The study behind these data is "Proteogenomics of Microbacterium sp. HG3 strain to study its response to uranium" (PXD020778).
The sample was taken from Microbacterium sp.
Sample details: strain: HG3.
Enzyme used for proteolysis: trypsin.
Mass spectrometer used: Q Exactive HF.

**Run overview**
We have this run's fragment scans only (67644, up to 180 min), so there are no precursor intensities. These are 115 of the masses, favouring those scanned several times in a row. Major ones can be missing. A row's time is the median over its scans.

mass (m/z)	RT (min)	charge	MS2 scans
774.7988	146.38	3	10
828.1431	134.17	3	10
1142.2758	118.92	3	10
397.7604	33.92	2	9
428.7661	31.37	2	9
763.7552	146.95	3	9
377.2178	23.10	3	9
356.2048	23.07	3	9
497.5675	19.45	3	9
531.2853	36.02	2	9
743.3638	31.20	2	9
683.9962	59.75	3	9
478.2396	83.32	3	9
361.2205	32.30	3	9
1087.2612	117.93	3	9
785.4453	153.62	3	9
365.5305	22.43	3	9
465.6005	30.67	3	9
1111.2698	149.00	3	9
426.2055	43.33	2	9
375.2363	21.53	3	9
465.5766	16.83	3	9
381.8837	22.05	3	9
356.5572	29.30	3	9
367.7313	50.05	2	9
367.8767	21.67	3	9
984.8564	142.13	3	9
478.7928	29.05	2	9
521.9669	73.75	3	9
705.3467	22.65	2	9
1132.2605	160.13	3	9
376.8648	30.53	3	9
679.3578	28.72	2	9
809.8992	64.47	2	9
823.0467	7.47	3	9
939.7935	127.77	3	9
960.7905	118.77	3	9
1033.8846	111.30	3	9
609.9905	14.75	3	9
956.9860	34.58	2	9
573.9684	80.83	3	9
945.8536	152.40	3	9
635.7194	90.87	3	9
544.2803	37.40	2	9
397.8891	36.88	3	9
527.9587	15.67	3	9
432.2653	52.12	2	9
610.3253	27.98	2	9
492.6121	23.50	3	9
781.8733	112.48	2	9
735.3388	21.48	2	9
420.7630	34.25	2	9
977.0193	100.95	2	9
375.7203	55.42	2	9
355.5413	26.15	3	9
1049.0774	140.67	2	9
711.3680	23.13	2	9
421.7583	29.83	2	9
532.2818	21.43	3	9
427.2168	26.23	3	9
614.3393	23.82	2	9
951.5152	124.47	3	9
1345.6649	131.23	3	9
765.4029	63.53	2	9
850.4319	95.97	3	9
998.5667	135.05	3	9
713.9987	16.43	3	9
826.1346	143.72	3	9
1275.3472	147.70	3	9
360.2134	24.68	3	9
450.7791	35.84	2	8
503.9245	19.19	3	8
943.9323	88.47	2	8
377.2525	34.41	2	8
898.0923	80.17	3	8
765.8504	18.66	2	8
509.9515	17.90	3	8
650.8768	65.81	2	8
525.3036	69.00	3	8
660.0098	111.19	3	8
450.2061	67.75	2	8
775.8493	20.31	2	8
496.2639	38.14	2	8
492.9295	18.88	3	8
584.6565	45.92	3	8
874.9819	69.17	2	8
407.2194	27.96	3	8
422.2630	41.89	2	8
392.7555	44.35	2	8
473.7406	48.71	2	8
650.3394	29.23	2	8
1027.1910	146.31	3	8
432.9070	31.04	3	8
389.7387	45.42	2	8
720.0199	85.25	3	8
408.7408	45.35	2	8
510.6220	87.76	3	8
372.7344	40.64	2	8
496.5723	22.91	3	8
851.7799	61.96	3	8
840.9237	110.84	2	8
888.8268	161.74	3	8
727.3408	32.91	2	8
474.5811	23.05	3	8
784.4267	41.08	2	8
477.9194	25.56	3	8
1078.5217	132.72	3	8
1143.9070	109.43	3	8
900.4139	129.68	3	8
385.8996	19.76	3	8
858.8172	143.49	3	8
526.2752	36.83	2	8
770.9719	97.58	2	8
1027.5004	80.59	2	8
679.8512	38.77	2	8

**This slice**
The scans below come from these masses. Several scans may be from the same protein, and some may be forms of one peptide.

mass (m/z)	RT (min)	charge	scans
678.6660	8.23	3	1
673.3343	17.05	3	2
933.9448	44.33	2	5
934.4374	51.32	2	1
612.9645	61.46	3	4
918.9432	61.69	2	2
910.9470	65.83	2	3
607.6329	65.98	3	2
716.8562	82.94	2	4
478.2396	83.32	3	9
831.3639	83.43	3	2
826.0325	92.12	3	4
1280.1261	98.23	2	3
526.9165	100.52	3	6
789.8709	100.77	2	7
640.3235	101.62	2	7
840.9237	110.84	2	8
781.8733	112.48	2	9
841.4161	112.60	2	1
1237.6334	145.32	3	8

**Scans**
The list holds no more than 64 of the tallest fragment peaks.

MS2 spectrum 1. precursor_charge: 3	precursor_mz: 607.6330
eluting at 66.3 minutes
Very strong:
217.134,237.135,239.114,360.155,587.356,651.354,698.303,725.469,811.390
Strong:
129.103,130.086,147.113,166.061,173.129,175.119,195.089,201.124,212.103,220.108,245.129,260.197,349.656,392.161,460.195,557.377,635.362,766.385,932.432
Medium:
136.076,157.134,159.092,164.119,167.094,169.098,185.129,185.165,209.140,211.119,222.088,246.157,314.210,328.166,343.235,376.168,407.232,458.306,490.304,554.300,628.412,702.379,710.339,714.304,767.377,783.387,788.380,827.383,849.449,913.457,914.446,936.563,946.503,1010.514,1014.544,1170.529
Top hit: THMRGDLPFDPFM[Oxidation]IK, probability 99%
Source protein: DUF6421 family protein (NMQ05_14960, A0ACD4B4T4, Microbacterium maritypicum)
Explained peaks: 147.113 y1, 260.197 y2, 407.232 y3, 554.300 y4, 651.354 y5, 766.385 y6, 913.457 y7, 239.114 b2, 698.303 b6, 349.656 b6++, 811.390 b7, 1170.529 b10, 129.103 y1-H2O, 130.086 y1-NH3, 343.235 y3-CH4SO, 490.304 y4-CH4SO, 587.356 y5-CH4SO, 702.379 y6-CH4SO, 849.449 y7-CH4SO, 946.503 y8-CH4SO, 211.119 a2, 360.155 internal PFD, 392.161 internal PFM[Oxidation], 460.195 internal MRGD

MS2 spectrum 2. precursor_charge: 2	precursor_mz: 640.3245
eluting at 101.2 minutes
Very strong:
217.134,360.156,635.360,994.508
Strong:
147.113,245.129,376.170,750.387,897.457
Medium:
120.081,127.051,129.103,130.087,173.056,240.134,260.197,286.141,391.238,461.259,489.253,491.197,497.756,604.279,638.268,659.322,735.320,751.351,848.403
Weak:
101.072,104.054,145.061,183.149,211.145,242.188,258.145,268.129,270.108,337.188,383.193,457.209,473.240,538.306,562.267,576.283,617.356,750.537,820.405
Top hit: GDLPFDPFMIK, probability 99%
Source protein: DUF6421 family protein (NMQ05_14960, A0ACD4B4T4, Microbacterium maritypicum)
Explained peaks: 147.113 y1, 260.197 y2, 391.238 y3, 538.306 y4, 635.360 y5, 750.387 y6, 897.457 y7, 994.508 y8, 497.756 y8++, 173.056 b2, 286.141 b3, 383.193 b4, 129.103 y1-H2O, 130.087 y1-NH3, 242.188 y2-H2O, 268.129 b3-H2O, 145.061 a2, 258.145 a3, 183.149 internal LP-CO, 211.145 internal LP, 217.134 internal PF-CO, 245.129 internal PF, 360.156 internal PFD, 376.170 internal PFM, 457.209 internal PFDP, 473.240 internal DLPF, 489.253 internal PFMI, 491.197 internal DPFM, 604.279 internal PFDPF, 735.320 internal PFDPFM, 104.054 immonium M, 120.081 immonium F

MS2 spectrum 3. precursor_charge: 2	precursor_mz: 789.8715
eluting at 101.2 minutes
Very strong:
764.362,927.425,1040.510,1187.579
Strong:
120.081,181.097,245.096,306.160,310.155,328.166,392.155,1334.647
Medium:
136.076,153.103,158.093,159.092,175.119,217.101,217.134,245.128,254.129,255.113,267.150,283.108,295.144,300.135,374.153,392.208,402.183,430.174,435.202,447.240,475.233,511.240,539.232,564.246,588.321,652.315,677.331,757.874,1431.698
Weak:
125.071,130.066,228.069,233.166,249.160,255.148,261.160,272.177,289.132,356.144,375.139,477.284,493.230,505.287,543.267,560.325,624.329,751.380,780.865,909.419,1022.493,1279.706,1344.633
Top hit: M[Oxidation]PFFLYSLEEMR, probability 99%
Source protein: DUF6421 family protein (NMQ05_14960, A0ACD4B4T4, Microbacterium maritypicum)
Explained peaks: 175.119 y1, 306.160 y2, 435.202 y3, 564.246 y4, 677.331 y5, 764.362 y6, 927.425 y7, 1040.510 y8, 1187.579 y9, 1334.647 y10, 1431.698 y11, 245.096 b2, 539.232 b4, 652.315 b5, 158.093 y1-NH3, 289.132 y2-NH3, 909.419 y7-H2O, 1022.493 y8-H2O, 181.097 b2-CH4SO, 328.166 b3-CH4SO, 374.153 b3-H2O, 475.233 b4-CH4SO, 588.321 b5-CH4SO, 751.380 b6-CH4SO, 217.101 a2, 511.240 a4, 757.874 precursor-CH4SO++, 780.865 precursor-H2O++, 217.134 internal PF-CO, 233.166 internal FL-CO, 245.128 internal PF, 261.160 internal FL, 267.150 internal FF-CO, 295.144 internal FF, 493.230 internal YSLE, 120.081 immonium F, 136.076 immonium Y

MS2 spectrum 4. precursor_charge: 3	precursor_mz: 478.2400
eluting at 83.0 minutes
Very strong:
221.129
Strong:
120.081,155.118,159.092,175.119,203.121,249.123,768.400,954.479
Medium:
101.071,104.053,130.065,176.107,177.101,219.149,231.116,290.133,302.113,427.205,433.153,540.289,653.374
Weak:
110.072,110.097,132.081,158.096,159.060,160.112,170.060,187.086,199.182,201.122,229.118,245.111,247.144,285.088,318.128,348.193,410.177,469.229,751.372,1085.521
Top hit: TFVMWDIIHDR, probability 85% or TFVMWDLIHDR, probability 10%
The I/L forms fit the peaks equally well.
Source protein: DUF6421 family protein (NMQ05_14960, A0ACD4B4T4, Microbacterium maritypicum)
Explained peaks (top candidate): 175.119 y1, 427.205 y3, 540.289 y4, 653.374 y5, 768.400 y6, 954.479 y7, 1085.521 y8, 249.123 b2, 348.193 b3, 410.177 y3-NH3, 751.372 y6-NH3, 469.229 y7-NH3++, 221.129 a2, 201.122 internal DI-CO, 203.121 internal VM-CO, 219.149 internal FV-CO, 229.118 internal DI, 231.116 internal VM, 247.144 internal FV, 290.133 internal MW-CO, 302.113 internal WD, 318.128 internal MW, 433.153 internal MWD, 104.053 immonium M, 110.072 immonium H, 120.081 immonium F, 159.092 immonium W

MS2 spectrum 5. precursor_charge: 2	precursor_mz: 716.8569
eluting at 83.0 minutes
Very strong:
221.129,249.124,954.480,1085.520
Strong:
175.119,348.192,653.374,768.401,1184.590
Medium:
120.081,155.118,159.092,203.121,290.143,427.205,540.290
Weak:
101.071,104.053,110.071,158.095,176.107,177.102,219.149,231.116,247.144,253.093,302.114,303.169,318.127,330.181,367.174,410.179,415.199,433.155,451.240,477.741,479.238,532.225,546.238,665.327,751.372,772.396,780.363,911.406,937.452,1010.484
The same neutral mass as scan 4, in a different charge state and at about the same time. Recurring here: scan 4's b3, y1, y3, y4, y5, y6, y7 and y8.
Top hit: TFVMWDIIHDR, probability 85% or TFVMWDLIHDR, probability 10%
The I/L forms fit the peaks equally well.
Source protein: DUF6421 family protein (NMQ05_14960, A0ACD4B4T4, Microbacterium maritypicum)
Explained peaks (top candidate): 175.119 y1, 290.143 y2, 427.205 y3, 540.290 y4, 653.374 y5, 768.401 y6, 954.480 y7, 477.741 y7++, 1085.520 y8, 1184.590 y9, 249.124 b2, 348.192 b3, 479.238 b4, 158.095 y1-NH3, 410.179 y3-NH3, 751.372 y6-NH3, 937.452 y7-NH3, 231.116 b2-H2O, 330.181 b3-H2O, 221.129 a2, 451.240 a4, 219.149 internal FV-CO, 247.144 internal FV, 253.093 internal HD, 302.114 internal WD, 318.127 internal MW, 415.199 internal WDI, 433.155 internal MWD, 532.225 internal VMWD, 546.238 internal MWDI, 104.053 immonium M, 110.071 immonium H, 120.081 immonium F, 159.092 immonium W

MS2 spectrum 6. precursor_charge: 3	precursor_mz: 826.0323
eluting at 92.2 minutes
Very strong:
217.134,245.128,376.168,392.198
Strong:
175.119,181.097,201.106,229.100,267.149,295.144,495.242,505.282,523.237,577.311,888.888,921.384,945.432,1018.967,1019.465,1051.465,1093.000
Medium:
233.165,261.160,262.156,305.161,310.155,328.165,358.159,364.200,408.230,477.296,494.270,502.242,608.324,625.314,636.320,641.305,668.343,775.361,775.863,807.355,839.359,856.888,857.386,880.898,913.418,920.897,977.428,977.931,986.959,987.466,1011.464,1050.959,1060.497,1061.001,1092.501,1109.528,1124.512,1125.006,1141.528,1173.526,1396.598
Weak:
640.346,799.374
Top hit: MPFFLYSLEEM[Oxidation]RC[Carbamidomethyl]DM[Oxidation]TAFR, probability 90%
Source protein: DUF6421 family protein (NMQ05_14960, A0ACD4B4T4, Microbacterium maritypicum)
Explained peaks: 175.119 y1, 494.270 y4, 641.305 y5, 839.359 y13++, 920.897 y14++, 977.428 y15++, 1050.959 y16++, 1124.512 y17++, 229.100 b2, 376.168 b3, 523.237 b4, 636.320 b5, 799.374 b6, 305.161 y2-NH3, 577.311 y5-CH4SO, 807.355 y13-CH4SO++, 888.888 y14-CH4SO++, 945.432 y15-CH4SO++, 1018.967 y16-CH4SO++, 1092.501 y17-CH4SO++, 358.159 b3-H2O, 201.106 a2, 495.242 a4, 608.324 a5, 392.198 internal PFF, 408.230 internal FFL, 505.282 internal PFFL, 668.343 internal PFFLY, 977.931 y15++ M+1, 1019.465 y16-CH4SO++ M+1, 1051.465 y16++ M+1, 1093.000 y17-CH4SO++ M+1, 1125.006 y17++ M+1

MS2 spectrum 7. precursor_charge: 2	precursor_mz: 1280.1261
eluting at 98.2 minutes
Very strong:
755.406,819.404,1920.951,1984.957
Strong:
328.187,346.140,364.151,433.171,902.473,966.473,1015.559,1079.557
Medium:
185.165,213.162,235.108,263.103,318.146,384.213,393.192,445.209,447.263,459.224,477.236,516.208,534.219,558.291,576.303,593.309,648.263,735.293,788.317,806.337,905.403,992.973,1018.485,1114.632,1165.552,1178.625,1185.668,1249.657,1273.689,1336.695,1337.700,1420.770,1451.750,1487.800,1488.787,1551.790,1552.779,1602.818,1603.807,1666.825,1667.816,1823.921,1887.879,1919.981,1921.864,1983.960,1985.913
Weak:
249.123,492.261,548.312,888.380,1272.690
Top hit: LVDFTPGYDTNSAVLFPETVAM[Oxidation]R, probability 99%
Source protein: DUF6421 family protein (NMQ05_14960, A0ACD4B4T4, Microbacterium maritypicum)
Explained peaks: 393.192 y3, 492.261 y4, 593.309 y5, 819.404 y7, 966.473 y8, 1079.557 y9, 1178.625 y10, 1249.657 y11, 1336.695 y12, 1551.790 y14, 1666.825 y15, 1983.960 y18, 213.162 b2, 328.187 b3, 576.303 b5, 755.406 y7-CH4SO, 902.473 y8-CH4SO, 1015.559 y9-CH4SO, 1114.632 y10-CH4SO, 1185.668 y11-CH4SO, 1272.690 y12-CH4SO, 1602.818 y15-CH4SO, 558.291 b5-H2O, 185.165 a2, 548.312 a5, 318.146 internal PGY, 346.140 internal DFT-H2O, 364.151 internal DFT, 433.171 internal PGYD, 534.219 internal PGYDT, 648.263 internal PGYDTN, 1273.689 y12-CH4SO M+1, 1337.700 y12 M+1

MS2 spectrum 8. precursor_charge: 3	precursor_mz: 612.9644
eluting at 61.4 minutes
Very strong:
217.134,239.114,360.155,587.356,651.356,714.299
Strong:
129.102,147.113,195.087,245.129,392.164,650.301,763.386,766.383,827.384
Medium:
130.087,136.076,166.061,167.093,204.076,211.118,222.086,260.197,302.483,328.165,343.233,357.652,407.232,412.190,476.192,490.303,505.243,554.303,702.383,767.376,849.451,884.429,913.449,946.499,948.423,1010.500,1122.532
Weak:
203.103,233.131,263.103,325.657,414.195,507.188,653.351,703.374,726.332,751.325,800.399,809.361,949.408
Compared with scan 1, this peptide measures about 15.99 Da heavier. The peaks in common include scan 1's b2, y1, y2, y3, y4, y5, y6 and y7. Moved by the same mass, divided by the ion's charge: scan 1's b6 to 714.299, b6++ to 357.652, b7 to 827.384.
Top hit: THM[Oxidation]RGDLPFDPFM[Oxidation]IK, probability 99%
Source protein: DUF6421 family protein (NMQ05_14960, A0ACD4B4T4, Microbacterium maritypicum)
Explained peaks: 147.113 y1, 260.197 y2, 407.232 y3, 554.303 y4, 651.356 y5, 766.383 y6, 913.449 y7, 1010.500 y8, 239.114 b2, 714.299 b6, 357.652 b6++, 827.384 b7, 414.195 b7++, 129.102 y1-H2O, 130.087 y1-NH3, 343.233 y3-CH4SO, 490.303 y4-CH4SO, 587.356 y5-CH4SO, 702.383 y6-CH4SO, 849.451 y7-CH4SO, 946.499 y8-CH4SO, 650.301 b6-CH4SO, 763.386 b7-CH4SO, 1122.532 b10-CH4SO, 211.118 a2, 360.155 internal PFD, 392.164 internal PFM[Oxidation], 476.192 internal M[Oxidation]RGD, 507.188 internal DPFM[Oxidation]

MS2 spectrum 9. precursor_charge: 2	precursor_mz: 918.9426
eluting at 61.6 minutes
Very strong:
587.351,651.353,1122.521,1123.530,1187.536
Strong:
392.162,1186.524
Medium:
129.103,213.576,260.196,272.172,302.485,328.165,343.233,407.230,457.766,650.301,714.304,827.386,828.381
The same neutral mass as scan 8, in a different charge state and at about the same time. Recurring here: scan 8's b6, b7, y2, y3 and y5.
Top hit: THM[Oxidation]RGDLPFDPFM[Oxidation]IK, probability 90%
Source protein: DUF6421 family protein (NMQ05_14960, A0ACD4B4T4, Microbacterium maritypicum)
Explained peaks: 260.196 y2, 407.230 y3, 651.353 y5, 714.304 b6, 827.386 b7, 1186.524 b10, 129.103 y1-H2O, 343.233 y3-CH4SO, 587.351 y5-CH4SO, 650.301 b6-CH4SO, 392.162 internal PFM[Oxidation]

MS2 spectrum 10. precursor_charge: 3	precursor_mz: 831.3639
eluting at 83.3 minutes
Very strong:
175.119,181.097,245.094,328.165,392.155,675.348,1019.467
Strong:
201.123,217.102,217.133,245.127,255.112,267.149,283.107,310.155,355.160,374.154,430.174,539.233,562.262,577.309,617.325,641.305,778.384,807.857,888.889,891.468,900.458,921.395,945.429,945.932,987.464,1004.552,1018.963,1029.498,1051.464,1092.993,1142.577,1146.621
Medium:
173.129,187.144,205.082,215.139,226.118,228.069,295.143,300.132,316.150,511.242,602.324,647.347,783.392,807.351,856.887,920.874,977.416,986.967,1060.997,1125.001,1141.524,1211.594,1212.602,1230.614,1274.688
Top hit: M[Oxidation]PFFLYSLEEMRC[Carbamidomethyl]DM[Dioxidation]TAFR, probability 25% or M[Oxidation]PFFLYSLEEM[Dioxidation]RC[Carbamidomethyl]DMTAFR, probability 10%
The doubt is over which residue is modified.
Source protein: DUF6421 family protein (NMQ05_14960, A0ACD4B4T4, Microbacterium maritypicum), if the peptide is right
Explained peaks (top candidate): 175.119 y1, 920.874 y14++, 977.416 y15++, 245.094 b2, 392.155 b3, 539.233 b4, 181.097 b2-CH4SO, 328.165 b3-CH4SO, 374.154 b3-H2O, 217.102 a2

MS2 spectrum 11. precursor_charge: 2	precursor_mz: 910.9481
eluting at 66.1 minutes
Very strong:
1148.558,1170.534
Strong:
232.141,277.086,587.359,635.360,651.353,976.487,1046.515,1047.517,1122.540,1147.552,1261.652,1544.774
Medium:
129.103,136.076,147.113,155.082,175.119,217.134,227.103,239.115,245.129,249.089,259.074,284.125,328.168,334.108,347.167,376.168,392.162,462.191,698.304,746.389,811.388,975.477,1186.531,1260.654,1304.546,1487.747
Same neutral mass as scan 1, in a different charge state and at about the same time. Shared peaks include scan 1's b2, b6, b7, b10, y1 and y5.
Top hit: THMRGDLPFDPFM[Oxidation]IK, probability 90%
Source protein: DUF6421 family protein (NMQ05_14960, A0ACD4B4T4, Microbacterium maritypicum)
Explained peaks: 147.113 y1, 651.353 y5, 239.115 b2, 698.304 b6, 811.388 b7, 1170.534 b10, 129.103 y1-H2O, 587.359 y5-CH4SO, 392.162 internal PFM[Oxidation]

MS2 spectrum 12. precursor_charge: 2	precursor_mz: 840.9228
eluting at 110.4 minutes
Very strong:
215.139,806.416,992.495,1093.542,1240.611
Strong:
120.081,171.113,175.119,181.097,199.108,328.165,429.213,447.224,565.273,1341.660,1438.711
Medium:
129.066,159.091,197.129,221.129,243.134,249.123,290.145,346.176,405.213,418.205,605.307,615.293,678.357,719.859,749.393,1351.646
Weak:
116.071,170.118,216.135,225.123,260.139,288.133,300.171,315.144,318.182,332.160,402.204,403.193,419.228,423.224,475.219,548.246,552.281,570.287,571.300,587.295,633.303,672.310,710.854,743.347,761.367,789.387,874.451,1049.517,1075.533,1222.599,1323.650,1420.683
Top hit: EIPTFTWGAIFQDR, probability 99%
Source protein: DUF6421 family protein (NMQ05_14960, A0ACD4B4T4, Microbacterium maritypicum)
Explained peaks: 175.119 y1, 290.145 y2, 418.205 y3, 565.273 y4, 678.357 y5, 749.393 y6, 806.416 y7, 992.495 y8, 1093.542 y9, 1240.611 y10, 1341.660 y11, 1438.711 y12, 719.859 y12++, 243.134 b2, 548.246 y4-NH3, 789.387 y7-NH3, 1075.533 y9-H2O, 1222.599 y10-H2O, 1323.650 y11-H2O, 710.854 y12-H2O++, 225.123 b2-H2O, 423.224 b4-H2O, 570.287 b5-H2O, 215.139 a2, 129.066 internal GA, 171.113 internal PT-CO, 181.097 internal PT-H2O, 199.108 internal PT, 221.129 internal TF-CO, 249.123 internal TF, 260.139 internal TW-CO, 288.133 internal TW, 315.144 internal WGA, 328.165 internal PTF-H2O, 346.176 internal PTF, 447.224 internal PTFT, 633.303 internal PTFTW, 120.081 immonium F, 159.091 immonium W

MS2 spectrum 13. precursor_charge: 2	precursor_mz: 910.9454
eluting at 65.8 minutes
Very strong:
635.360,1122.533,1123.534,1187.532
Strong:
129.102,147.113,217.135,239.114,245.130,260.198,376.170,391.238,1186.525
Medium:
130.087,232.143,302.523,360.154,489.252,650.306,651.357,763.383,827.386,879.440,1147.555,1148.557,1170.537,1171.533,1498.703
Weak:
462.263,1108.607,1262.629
Same neutral mass as scan 1, in a different charge state and at about the same time. A modification may sit on another residue here, which would move the fragments between the two sites. Shared peaks include that scan's b2, y1 and y2.
Top hit: THM[Oxidation]RGDLPFDPFMIK, probability 90%
Source protein: DUF6421 family protein (NMQ05_14960, A0ACD4B4T4, Microbacterium maritypicum)
Explained peaks: 147.113 y1, 260.198 y2, 391.238 y3, 635.360 y5, 239.114 b2, 827.386 b7, 1186.525 b10, 129.102 y1-H2O, 130.087 y1-NH3, 879.440 y7-H2O, 650.306 b6-CH4SO, 763.383 b7-CH4SO, 1122.533 b10-CH4SO, 360.154 internal PFD, 376.170 internal PFM, 489.252 internal PFMI

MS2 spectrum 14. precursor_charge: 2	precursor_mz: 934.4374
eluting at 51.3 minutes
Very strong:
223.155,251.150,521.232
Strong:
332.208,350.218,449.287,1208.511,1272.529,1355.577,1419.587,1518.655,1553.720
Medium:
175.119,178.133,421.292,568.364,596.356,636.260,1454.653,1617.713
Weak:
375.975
Top hit: HLVVFPM[Oxidation]YTQN[Deamidated]GSSDR, probability 90%
Source protein: DUF6421 family protein (NMQ05_14960, A0ACD4B4T4, Microbacterium maritypicum)
Explained peaks: 175.119 y1, 521.232 y5, 636.260 y6, 1272.529 y11, 1419.587 y12, 1518.655 y13, 1617.713 y14, 251.150 b2, 350.218 b3, 449.287 b4, 596.356 b5, 1454.653 y13-CH4SO, 1553.720 y14-CH4SO, 332.208 b3-H2O, 223.155 a2, 421.292 a4, 568.364 a5

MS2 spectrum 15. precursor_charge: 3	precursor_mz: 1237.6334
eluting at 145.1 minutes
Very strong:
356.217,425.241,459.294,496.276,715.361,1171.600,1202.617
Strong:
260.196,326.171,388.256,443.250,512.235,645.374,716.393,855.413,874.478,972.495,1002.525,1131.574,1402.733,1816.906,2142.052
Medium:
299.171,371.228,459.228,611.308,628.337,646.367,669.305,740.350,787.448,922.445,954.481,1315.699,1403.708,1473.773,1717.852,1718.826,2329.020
Top hit: [Acetyl]-SLLSANSSAVQAIVGEPEVVEDASIAEQSAAWAQLK, probability 99%
Source protein: a variant or close relative of DUF6421 family protein (NMQ05_14960, A0ACD4B4T4, Microbacterium maritypicum)
Explained peaks: 260.196 y2, 388.256 y3, 459.294 y4, 645.374 y5, 787.448 y7, 874.478 y8, 1002.525 y9, 1131.574 y10, 1202.617 y11, 1315.699 y12, 1402.733 y13, 1473.773 y14, 1717.852 y16, 1816.906 y17, 2142.052 y20, 356.217 b3, 443.250 b4, 628.337 b6, 715.361 b7, 972.495 b10, 1171.600 b12, 371.228 y3-NH3, 425.241 b4-H2O, 496.276 b5-H2O, 611.308 b6-NH3, 855.413 b9-H2O, 954.481 b10-H2O, 299.171 internal AVQ, 326.171 internal PEV, 669.305 internal PEVVED

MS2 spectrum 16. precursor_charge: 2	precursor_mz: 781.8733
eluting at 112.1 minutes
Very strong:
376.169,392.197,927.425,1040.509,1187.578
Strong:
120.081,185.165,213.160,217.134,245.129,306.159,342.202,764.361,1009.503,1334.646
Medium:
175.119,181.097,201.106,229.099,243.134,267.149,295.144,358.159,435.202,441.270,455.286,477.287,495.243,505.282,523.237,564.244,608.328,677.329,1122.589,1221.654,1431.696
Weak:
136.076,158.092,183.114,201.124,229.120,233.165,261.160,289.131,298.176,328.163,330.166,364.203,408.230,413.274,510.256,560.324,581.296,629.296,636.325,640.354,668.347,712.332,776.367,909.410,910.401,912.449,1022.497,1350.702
Relative to scan 3, the neutral mass is about 16.00 Da lighter. Recurring here: that scan's y4, y5, y6, y7, y8, y9, y10 and y11. Shifted by that mass: that scan's b2 to 229.099, b4 to 523.237, b5 to 636.325.
Top hit: MPFFLYSLEEMR, probability 99%
Source protein: DUF6421 family protein (NMQ05_14960, A0ACD4B4T4, Microbacterium maritypicum)
Explained peaks: 175.119 y1, 306.159 y2, 435.202 y3, 564.244 y4, 677.329 y5, 764.361 y6, 927.425 y7, 1040.509 y8, 1187.578 y9, 1334.646 y10, 1431.696 y11, 229.099 b2, 376.169 b3, 523.237 b4, 636.325 b5, 158.092 y1-NH3, 289.131 y2-NH3, 909.410 y7-H2O, 910.401 y7-NH3, 1022.497 y8-H2O, 358.159 b3-H2O, 201.106 a2, 495.243 a4, 608.328 a5, 183.114 internal SL-H2O, 201.124 internal SL, 217.134 internal PF-CO, 233.165 internal FL-CO, 243.134 internal LE, 245.129 internal PF, 261.160 internal FL, 267.149 internal FF-CO, 295.144 internal FF, 330.166 internal SLE, 392.197 internal PFF, 408.230 internal FFL, 505.282 internal PFFL, 668.347 internal PFFLY, 120.081 immonium F, 136.076 immonium Y

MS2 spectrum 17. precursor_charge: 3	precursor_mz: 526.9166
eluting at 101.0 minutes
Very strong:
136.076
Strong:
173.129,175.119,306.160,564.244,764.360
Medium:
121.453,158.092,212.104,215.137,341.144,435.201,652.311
The same neutral mass as scan 3, at another charge and at about the same time. Recurring here: scan 3's b5, y1, y2, y3, y4 and y6.
Top hit: M[Oxidation]PFFLYSLEEMR, probability 99%
Source protein: DUF6421 family protein (NMQ05_14960, A0ACD4B4T4, Microbacterium maritypicum)
Explained peaks: 175.119 y1, 306.160 y2, 435.201 y3, 564.244 y4, 764.360 y6, 652.311 b5, 158.092 y1-NH3, 136.076 immonium Y

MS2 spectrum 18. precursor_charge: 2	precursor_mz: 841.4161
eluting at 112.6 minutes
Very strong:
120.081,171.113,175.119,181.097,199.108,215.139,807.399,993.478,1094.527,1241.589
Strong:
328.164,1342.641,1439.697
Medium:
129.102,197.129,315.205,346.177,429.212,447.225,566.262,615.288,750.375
Against scan 12, this peptide measures about 0.99 Da heavier. Shared peaks include that scan's y1. Moved by the same mass: scan 12's y4 to 566.262, y6 to 750.375, y7 to 807.399, y8 to 993.478, y9 to 1094.527.
Top hit: EIPTFTWGAIFQ[Deamidated]DR, probability 95%
Source protein: DUF6421 family protein (NMQ05_14960, A0ACD4B4T4, Microbacterium maritypicum)
Explained peaks: 175.119 y1, 566.262 y4, 750.375 y6, 807.399 y7, 993.478 y8, 1094.527 y9, 1241.589 y10, 1342.641 y11, 1439.697 y12, 215.139 a2, 171.113 internal PT-CO, 181.097 internal PT-H2O, 199.108 internal PT, 328.164 internal PTF-H2O, 346.177 internal PTF, 447.225 internal PTFT, 120.081 immonium F

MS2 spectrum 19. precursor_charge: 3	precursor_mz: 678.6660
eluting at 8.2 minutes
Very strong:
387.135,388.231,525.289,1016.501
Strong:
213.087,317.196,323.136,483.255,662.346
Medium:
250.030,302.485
Top hit: EM[Oxidation]QIKDGSIPDAAHHAAAR, probability 90%
Source protein: DUF6421 family protein (NMQ05_14960, A0ACD4B4T4, Microbacterium maritypicum)
Explained peaks: 317.196 y3, 388.231 y4, 525.289 y5, 662.346 y6, 1016.501 y10, 213.087 b2-CH4SO, 387.135 b3-H2O

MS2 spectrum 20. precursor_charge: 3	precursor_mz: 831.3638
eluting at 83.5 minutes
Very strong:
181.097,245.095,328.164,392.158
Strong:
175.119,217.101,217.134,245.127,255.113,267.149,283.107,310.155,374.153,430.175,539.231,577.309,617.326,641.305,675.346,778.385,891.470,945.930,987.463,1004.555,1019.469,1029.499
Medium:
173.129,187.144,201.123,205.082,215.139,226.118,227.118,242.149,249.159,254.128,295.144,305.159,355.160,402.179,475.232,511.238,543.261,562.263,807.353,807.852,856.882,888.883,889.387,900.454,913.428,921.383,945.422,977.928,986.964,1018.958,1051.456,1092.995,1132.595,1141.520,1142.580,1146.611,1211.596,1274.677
Top hit: no peptide assigned

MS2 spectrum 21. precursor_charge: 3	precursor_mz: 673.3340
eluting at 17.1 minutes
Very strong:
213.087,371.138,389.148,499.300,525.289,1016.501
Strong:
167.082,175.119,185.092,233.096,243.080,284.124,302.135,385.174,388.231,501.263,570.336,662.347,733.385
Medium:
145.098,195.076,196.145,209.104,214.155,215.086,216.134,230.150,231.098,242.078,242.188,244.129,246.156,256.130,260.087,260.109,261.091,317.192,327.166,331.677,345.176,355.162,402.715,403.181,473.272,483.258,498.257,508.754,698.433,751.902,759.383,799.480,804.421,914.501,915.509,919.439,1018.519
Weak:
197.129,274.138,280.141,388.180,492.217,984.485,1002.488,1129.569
Compared with scan 19, the neutral mass is about 16.00 Da lighter. The peaks in common include scan 19's y3, y4, y5, y6 and y10.
Top hit: EMQIKDGSIPDAAHHAAAR, probability 99%
Source protein: DUF6421 family protein (NMQ05_14960, A0ACD4B4T4, Microbacterium maritypicum)
Explained peaks: 175.119 y1, 246.156 y2, 317.192 y3, 388.231 y4, 525.289 y5, 662.347 y6, 331.677 y6++, 733.385 y7, 804.421 y8, 402.715 y8++, 919.439 y9, 1016.501 y10, 508.754 y10++, 261.091 b2, 389.148 b3, 1002.488 b9, 243.080 b2-H2O, 371.138 b3-H2O, 984.485 b9-H2O, 233.096 a2, 185.092 internal PD-CO, 209.104 internal AH, 213.087 internal PD, 216.134 internal KD-CO, 242.078 internal DGS-H2O, 242.188 internal IK, 244.129 internal KD, 260.087 internal DGS, 280.141 internal AAH, 284.124 internal PDA, 355.162 internal PDAA, 388.180 internal KDGS, 492.217 internal PDAAH

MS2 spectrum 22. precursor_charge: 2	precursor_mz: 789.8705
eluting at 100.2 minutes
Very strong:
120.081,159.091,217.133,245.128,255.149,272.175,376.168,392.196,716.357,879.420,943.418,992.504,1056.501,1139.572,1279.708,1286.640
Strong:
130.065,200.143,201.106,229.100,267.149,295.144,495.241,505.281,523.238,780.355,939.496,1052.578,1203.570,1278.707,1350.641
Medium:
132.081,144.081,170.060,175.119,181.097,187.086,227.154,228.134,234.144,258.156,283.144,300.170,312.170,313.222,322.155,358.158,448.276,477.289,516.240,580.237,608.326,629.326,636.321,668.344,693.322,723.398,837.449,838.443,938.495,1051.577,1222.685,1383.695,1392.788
Compared with scan 16, this peptide measures about 15.99 Da heavier. Recurring here: that scan's b2, b3, b4, b5 and y1. Shifted by that mass: scan 16's y2 to 322.155, y4 to 580.237, y5 to 693.322, y6 to 780.355, y7 to 943.418.
Top hit: MPFFLYSLEEM[Oxidation]R, probability 99%
Source protein: DUF6421 family protein (NMQ05_14960, A0ACD4B4T4, Microbacterium maritypicum)
Explained peaks: 175.119 y1, 322.155 y2, 580.237 y4, 693.322 y5, 780.355 y6, 943.418 y7, 1056.501 y8, 1203.570 y9, 1350.641 y10, 229.100 b2, 376.168 b3, 523.238 b4, 636.321 b5, 258.156 y2-CH4SO, 516.240 y4-CH4SO, 629.326 y5-CH4SO, 716.357 y6-CH4SO, 879.420 y7-CH4SO, 992.504 y8-CH4SO, 1139.572 y9-CH4SO, 1286.640 y10-CH4SO, 1383.695 y11-CH4SO, 358.158 b3-H2O, 201.106 a2, 495.241 a4, 608.326 a5, 392.196 internal PFF, 505.281 internal PFFL, 668.344 internal PFFLY, 120.081 immonium F
Probably mixed in: WLGGLLTNFQTISK (2+), giving 234.144 y2, 300.170 b2, 448.276 y4, 723.398 y6, 837.449 y7, 938.495 y8, 1051.577 y9, 1278.707 y12

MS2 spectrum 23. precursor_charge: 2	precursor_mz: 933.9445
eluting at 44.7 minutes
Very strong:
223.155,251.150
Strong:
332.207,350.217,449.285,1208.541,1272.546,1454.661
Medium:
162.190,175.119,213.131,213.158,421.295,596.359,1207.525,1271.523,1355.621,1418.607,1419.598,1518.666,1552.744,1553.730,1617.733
Compared with scan 14, this peptide measures about 0.99 Da lighter. Recurring here: that scan's b2, b3, b4, b5 and y1. Moved by the same mass: that scan's y11 to 1271.523, y12 to 1418.607.
Top hit: HLVVFPM[Oxidation]YTQNGSSDR, probability 90%
Source protein: DUF6421 family protein (NMQ05_14960, A0ACD4B4T4, Microbacterium maritypicum)
Explained peaks: 175.119 y1, 1271.523 y11, 1418.607 y12, 251.150 b2, 350.217 b3, 449.285 b4, 596.359 b5, 1552.744 y14-CH4SO, 332.207 b3-H2O, 223.155 a2, 421.295 a4, 213.158 internal LV, 1419.598 y12 M+1

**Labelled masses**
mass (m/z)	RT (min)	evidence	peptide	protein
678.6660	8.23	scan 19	EM[Oxidation]QIKDGSIPDAAHHAAAR	DUF6421 family protein (A0ACD4B4T4)
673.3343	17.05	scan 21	EMQIKDGSIPDAAHHAAAR	DUF6421 family protein (A0ACD4B4T4)
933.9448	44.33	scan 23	HLVVFPM[Oxidation]YTQNGSSDR	DUF6421 family protein (A0ACD4B4T4)
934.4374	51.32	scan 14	HLVVFPM[Oxidation]YTQN[Deamidated]GSSDR	DUF6421 family protein (A0ACD4B4T4)
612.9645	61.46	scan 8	THM[Oxidation]RGDLPFDPFM[Oxidation]IK	DUF6421 family protein (A0ACD4B4T4)
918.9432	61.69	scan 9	THM[Oxidation]RGDLPFDPFM[Oxidation]IK	DUF6421 family protein (A0ACD4B4T4)
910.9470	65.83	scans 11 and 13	THMRGDLPFDPFM[Oxidation]IK	DUF6421 family protein (A0ACD4B4T4)
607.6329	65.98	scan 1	THMRGDLPFDPFM[Oxidation]IK	DUF6421 family protein (A0ACD4B4T4)
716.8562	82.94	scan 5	TFVMWDIIHDR	DUF6421 family protein (A0ACD4B4T4)
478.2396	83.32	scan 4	TFVMWDIIHDR	DUF6421 family protein (A0ACD4B4T4)
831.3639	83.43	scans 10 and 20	M[Oxidation]PFFLYSLEEMRC[Carbamidomethyl]DM[Dioxidation]TAFR (only a guess)	DUF6421 family protein (A0ACD4B4T4), if the peptide is right
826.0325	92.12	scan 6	MPFFLYSLEEM[Oxidation]RC[Carbamidomethyl]DM[Oxidation]TAFR	DUF6421 family protein (A0ACD4B4T4)
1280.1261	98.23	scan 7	LVDFTPGYDTNSAVLFPETVAM[Oxidation]R	DUF6421 family protein (A0ACD4B4T4)
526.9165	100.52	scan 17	M[Oxidation]PFFLYSLEEMR	DUF6421 family protein (A0ACD4B4T4)
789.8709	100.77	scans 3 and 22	M[Oxidation]PFFLYSLEEMR	DUF6421 family protein (A0ACD4B4T4)
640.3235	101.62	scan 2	GDLPFDPFMIK	DUF6421 family protein (A0ACD4B4T4)
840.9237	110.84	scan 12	EIPTFTWGAIFQDR	DUF6421 family protein (A0ACD4B4T4)
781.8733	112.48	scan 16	MPFFLYSLEEMR	DUF6421 family protein (A0ACD4B4T4)
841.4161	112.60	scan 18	EIPTFTWGAIFQ[Deamidated]DR	DUF6421 family protein (A0ACD4B4T4)
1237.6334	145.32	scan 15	[Acetyl]-SLLSANSSAVQAIVGEPEVVEDASIAEQSAAWAQLK	a variant or close relative of DUF6421 family protein (A0ACD4B4T4)

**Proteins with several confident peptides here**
- Scans 1, 2, 3, 4, 5, 6, 7, 8, 9, 11, 12, 13, 14, 15, 16, 17, 18, 19, 21, 22 and 23: 10 peptides of DUF6421 family protein (NMQ05_14960, A0ACD4B4T4, Microbacterium maritypicum) or of its close relatives. Scan 10 may belong here too.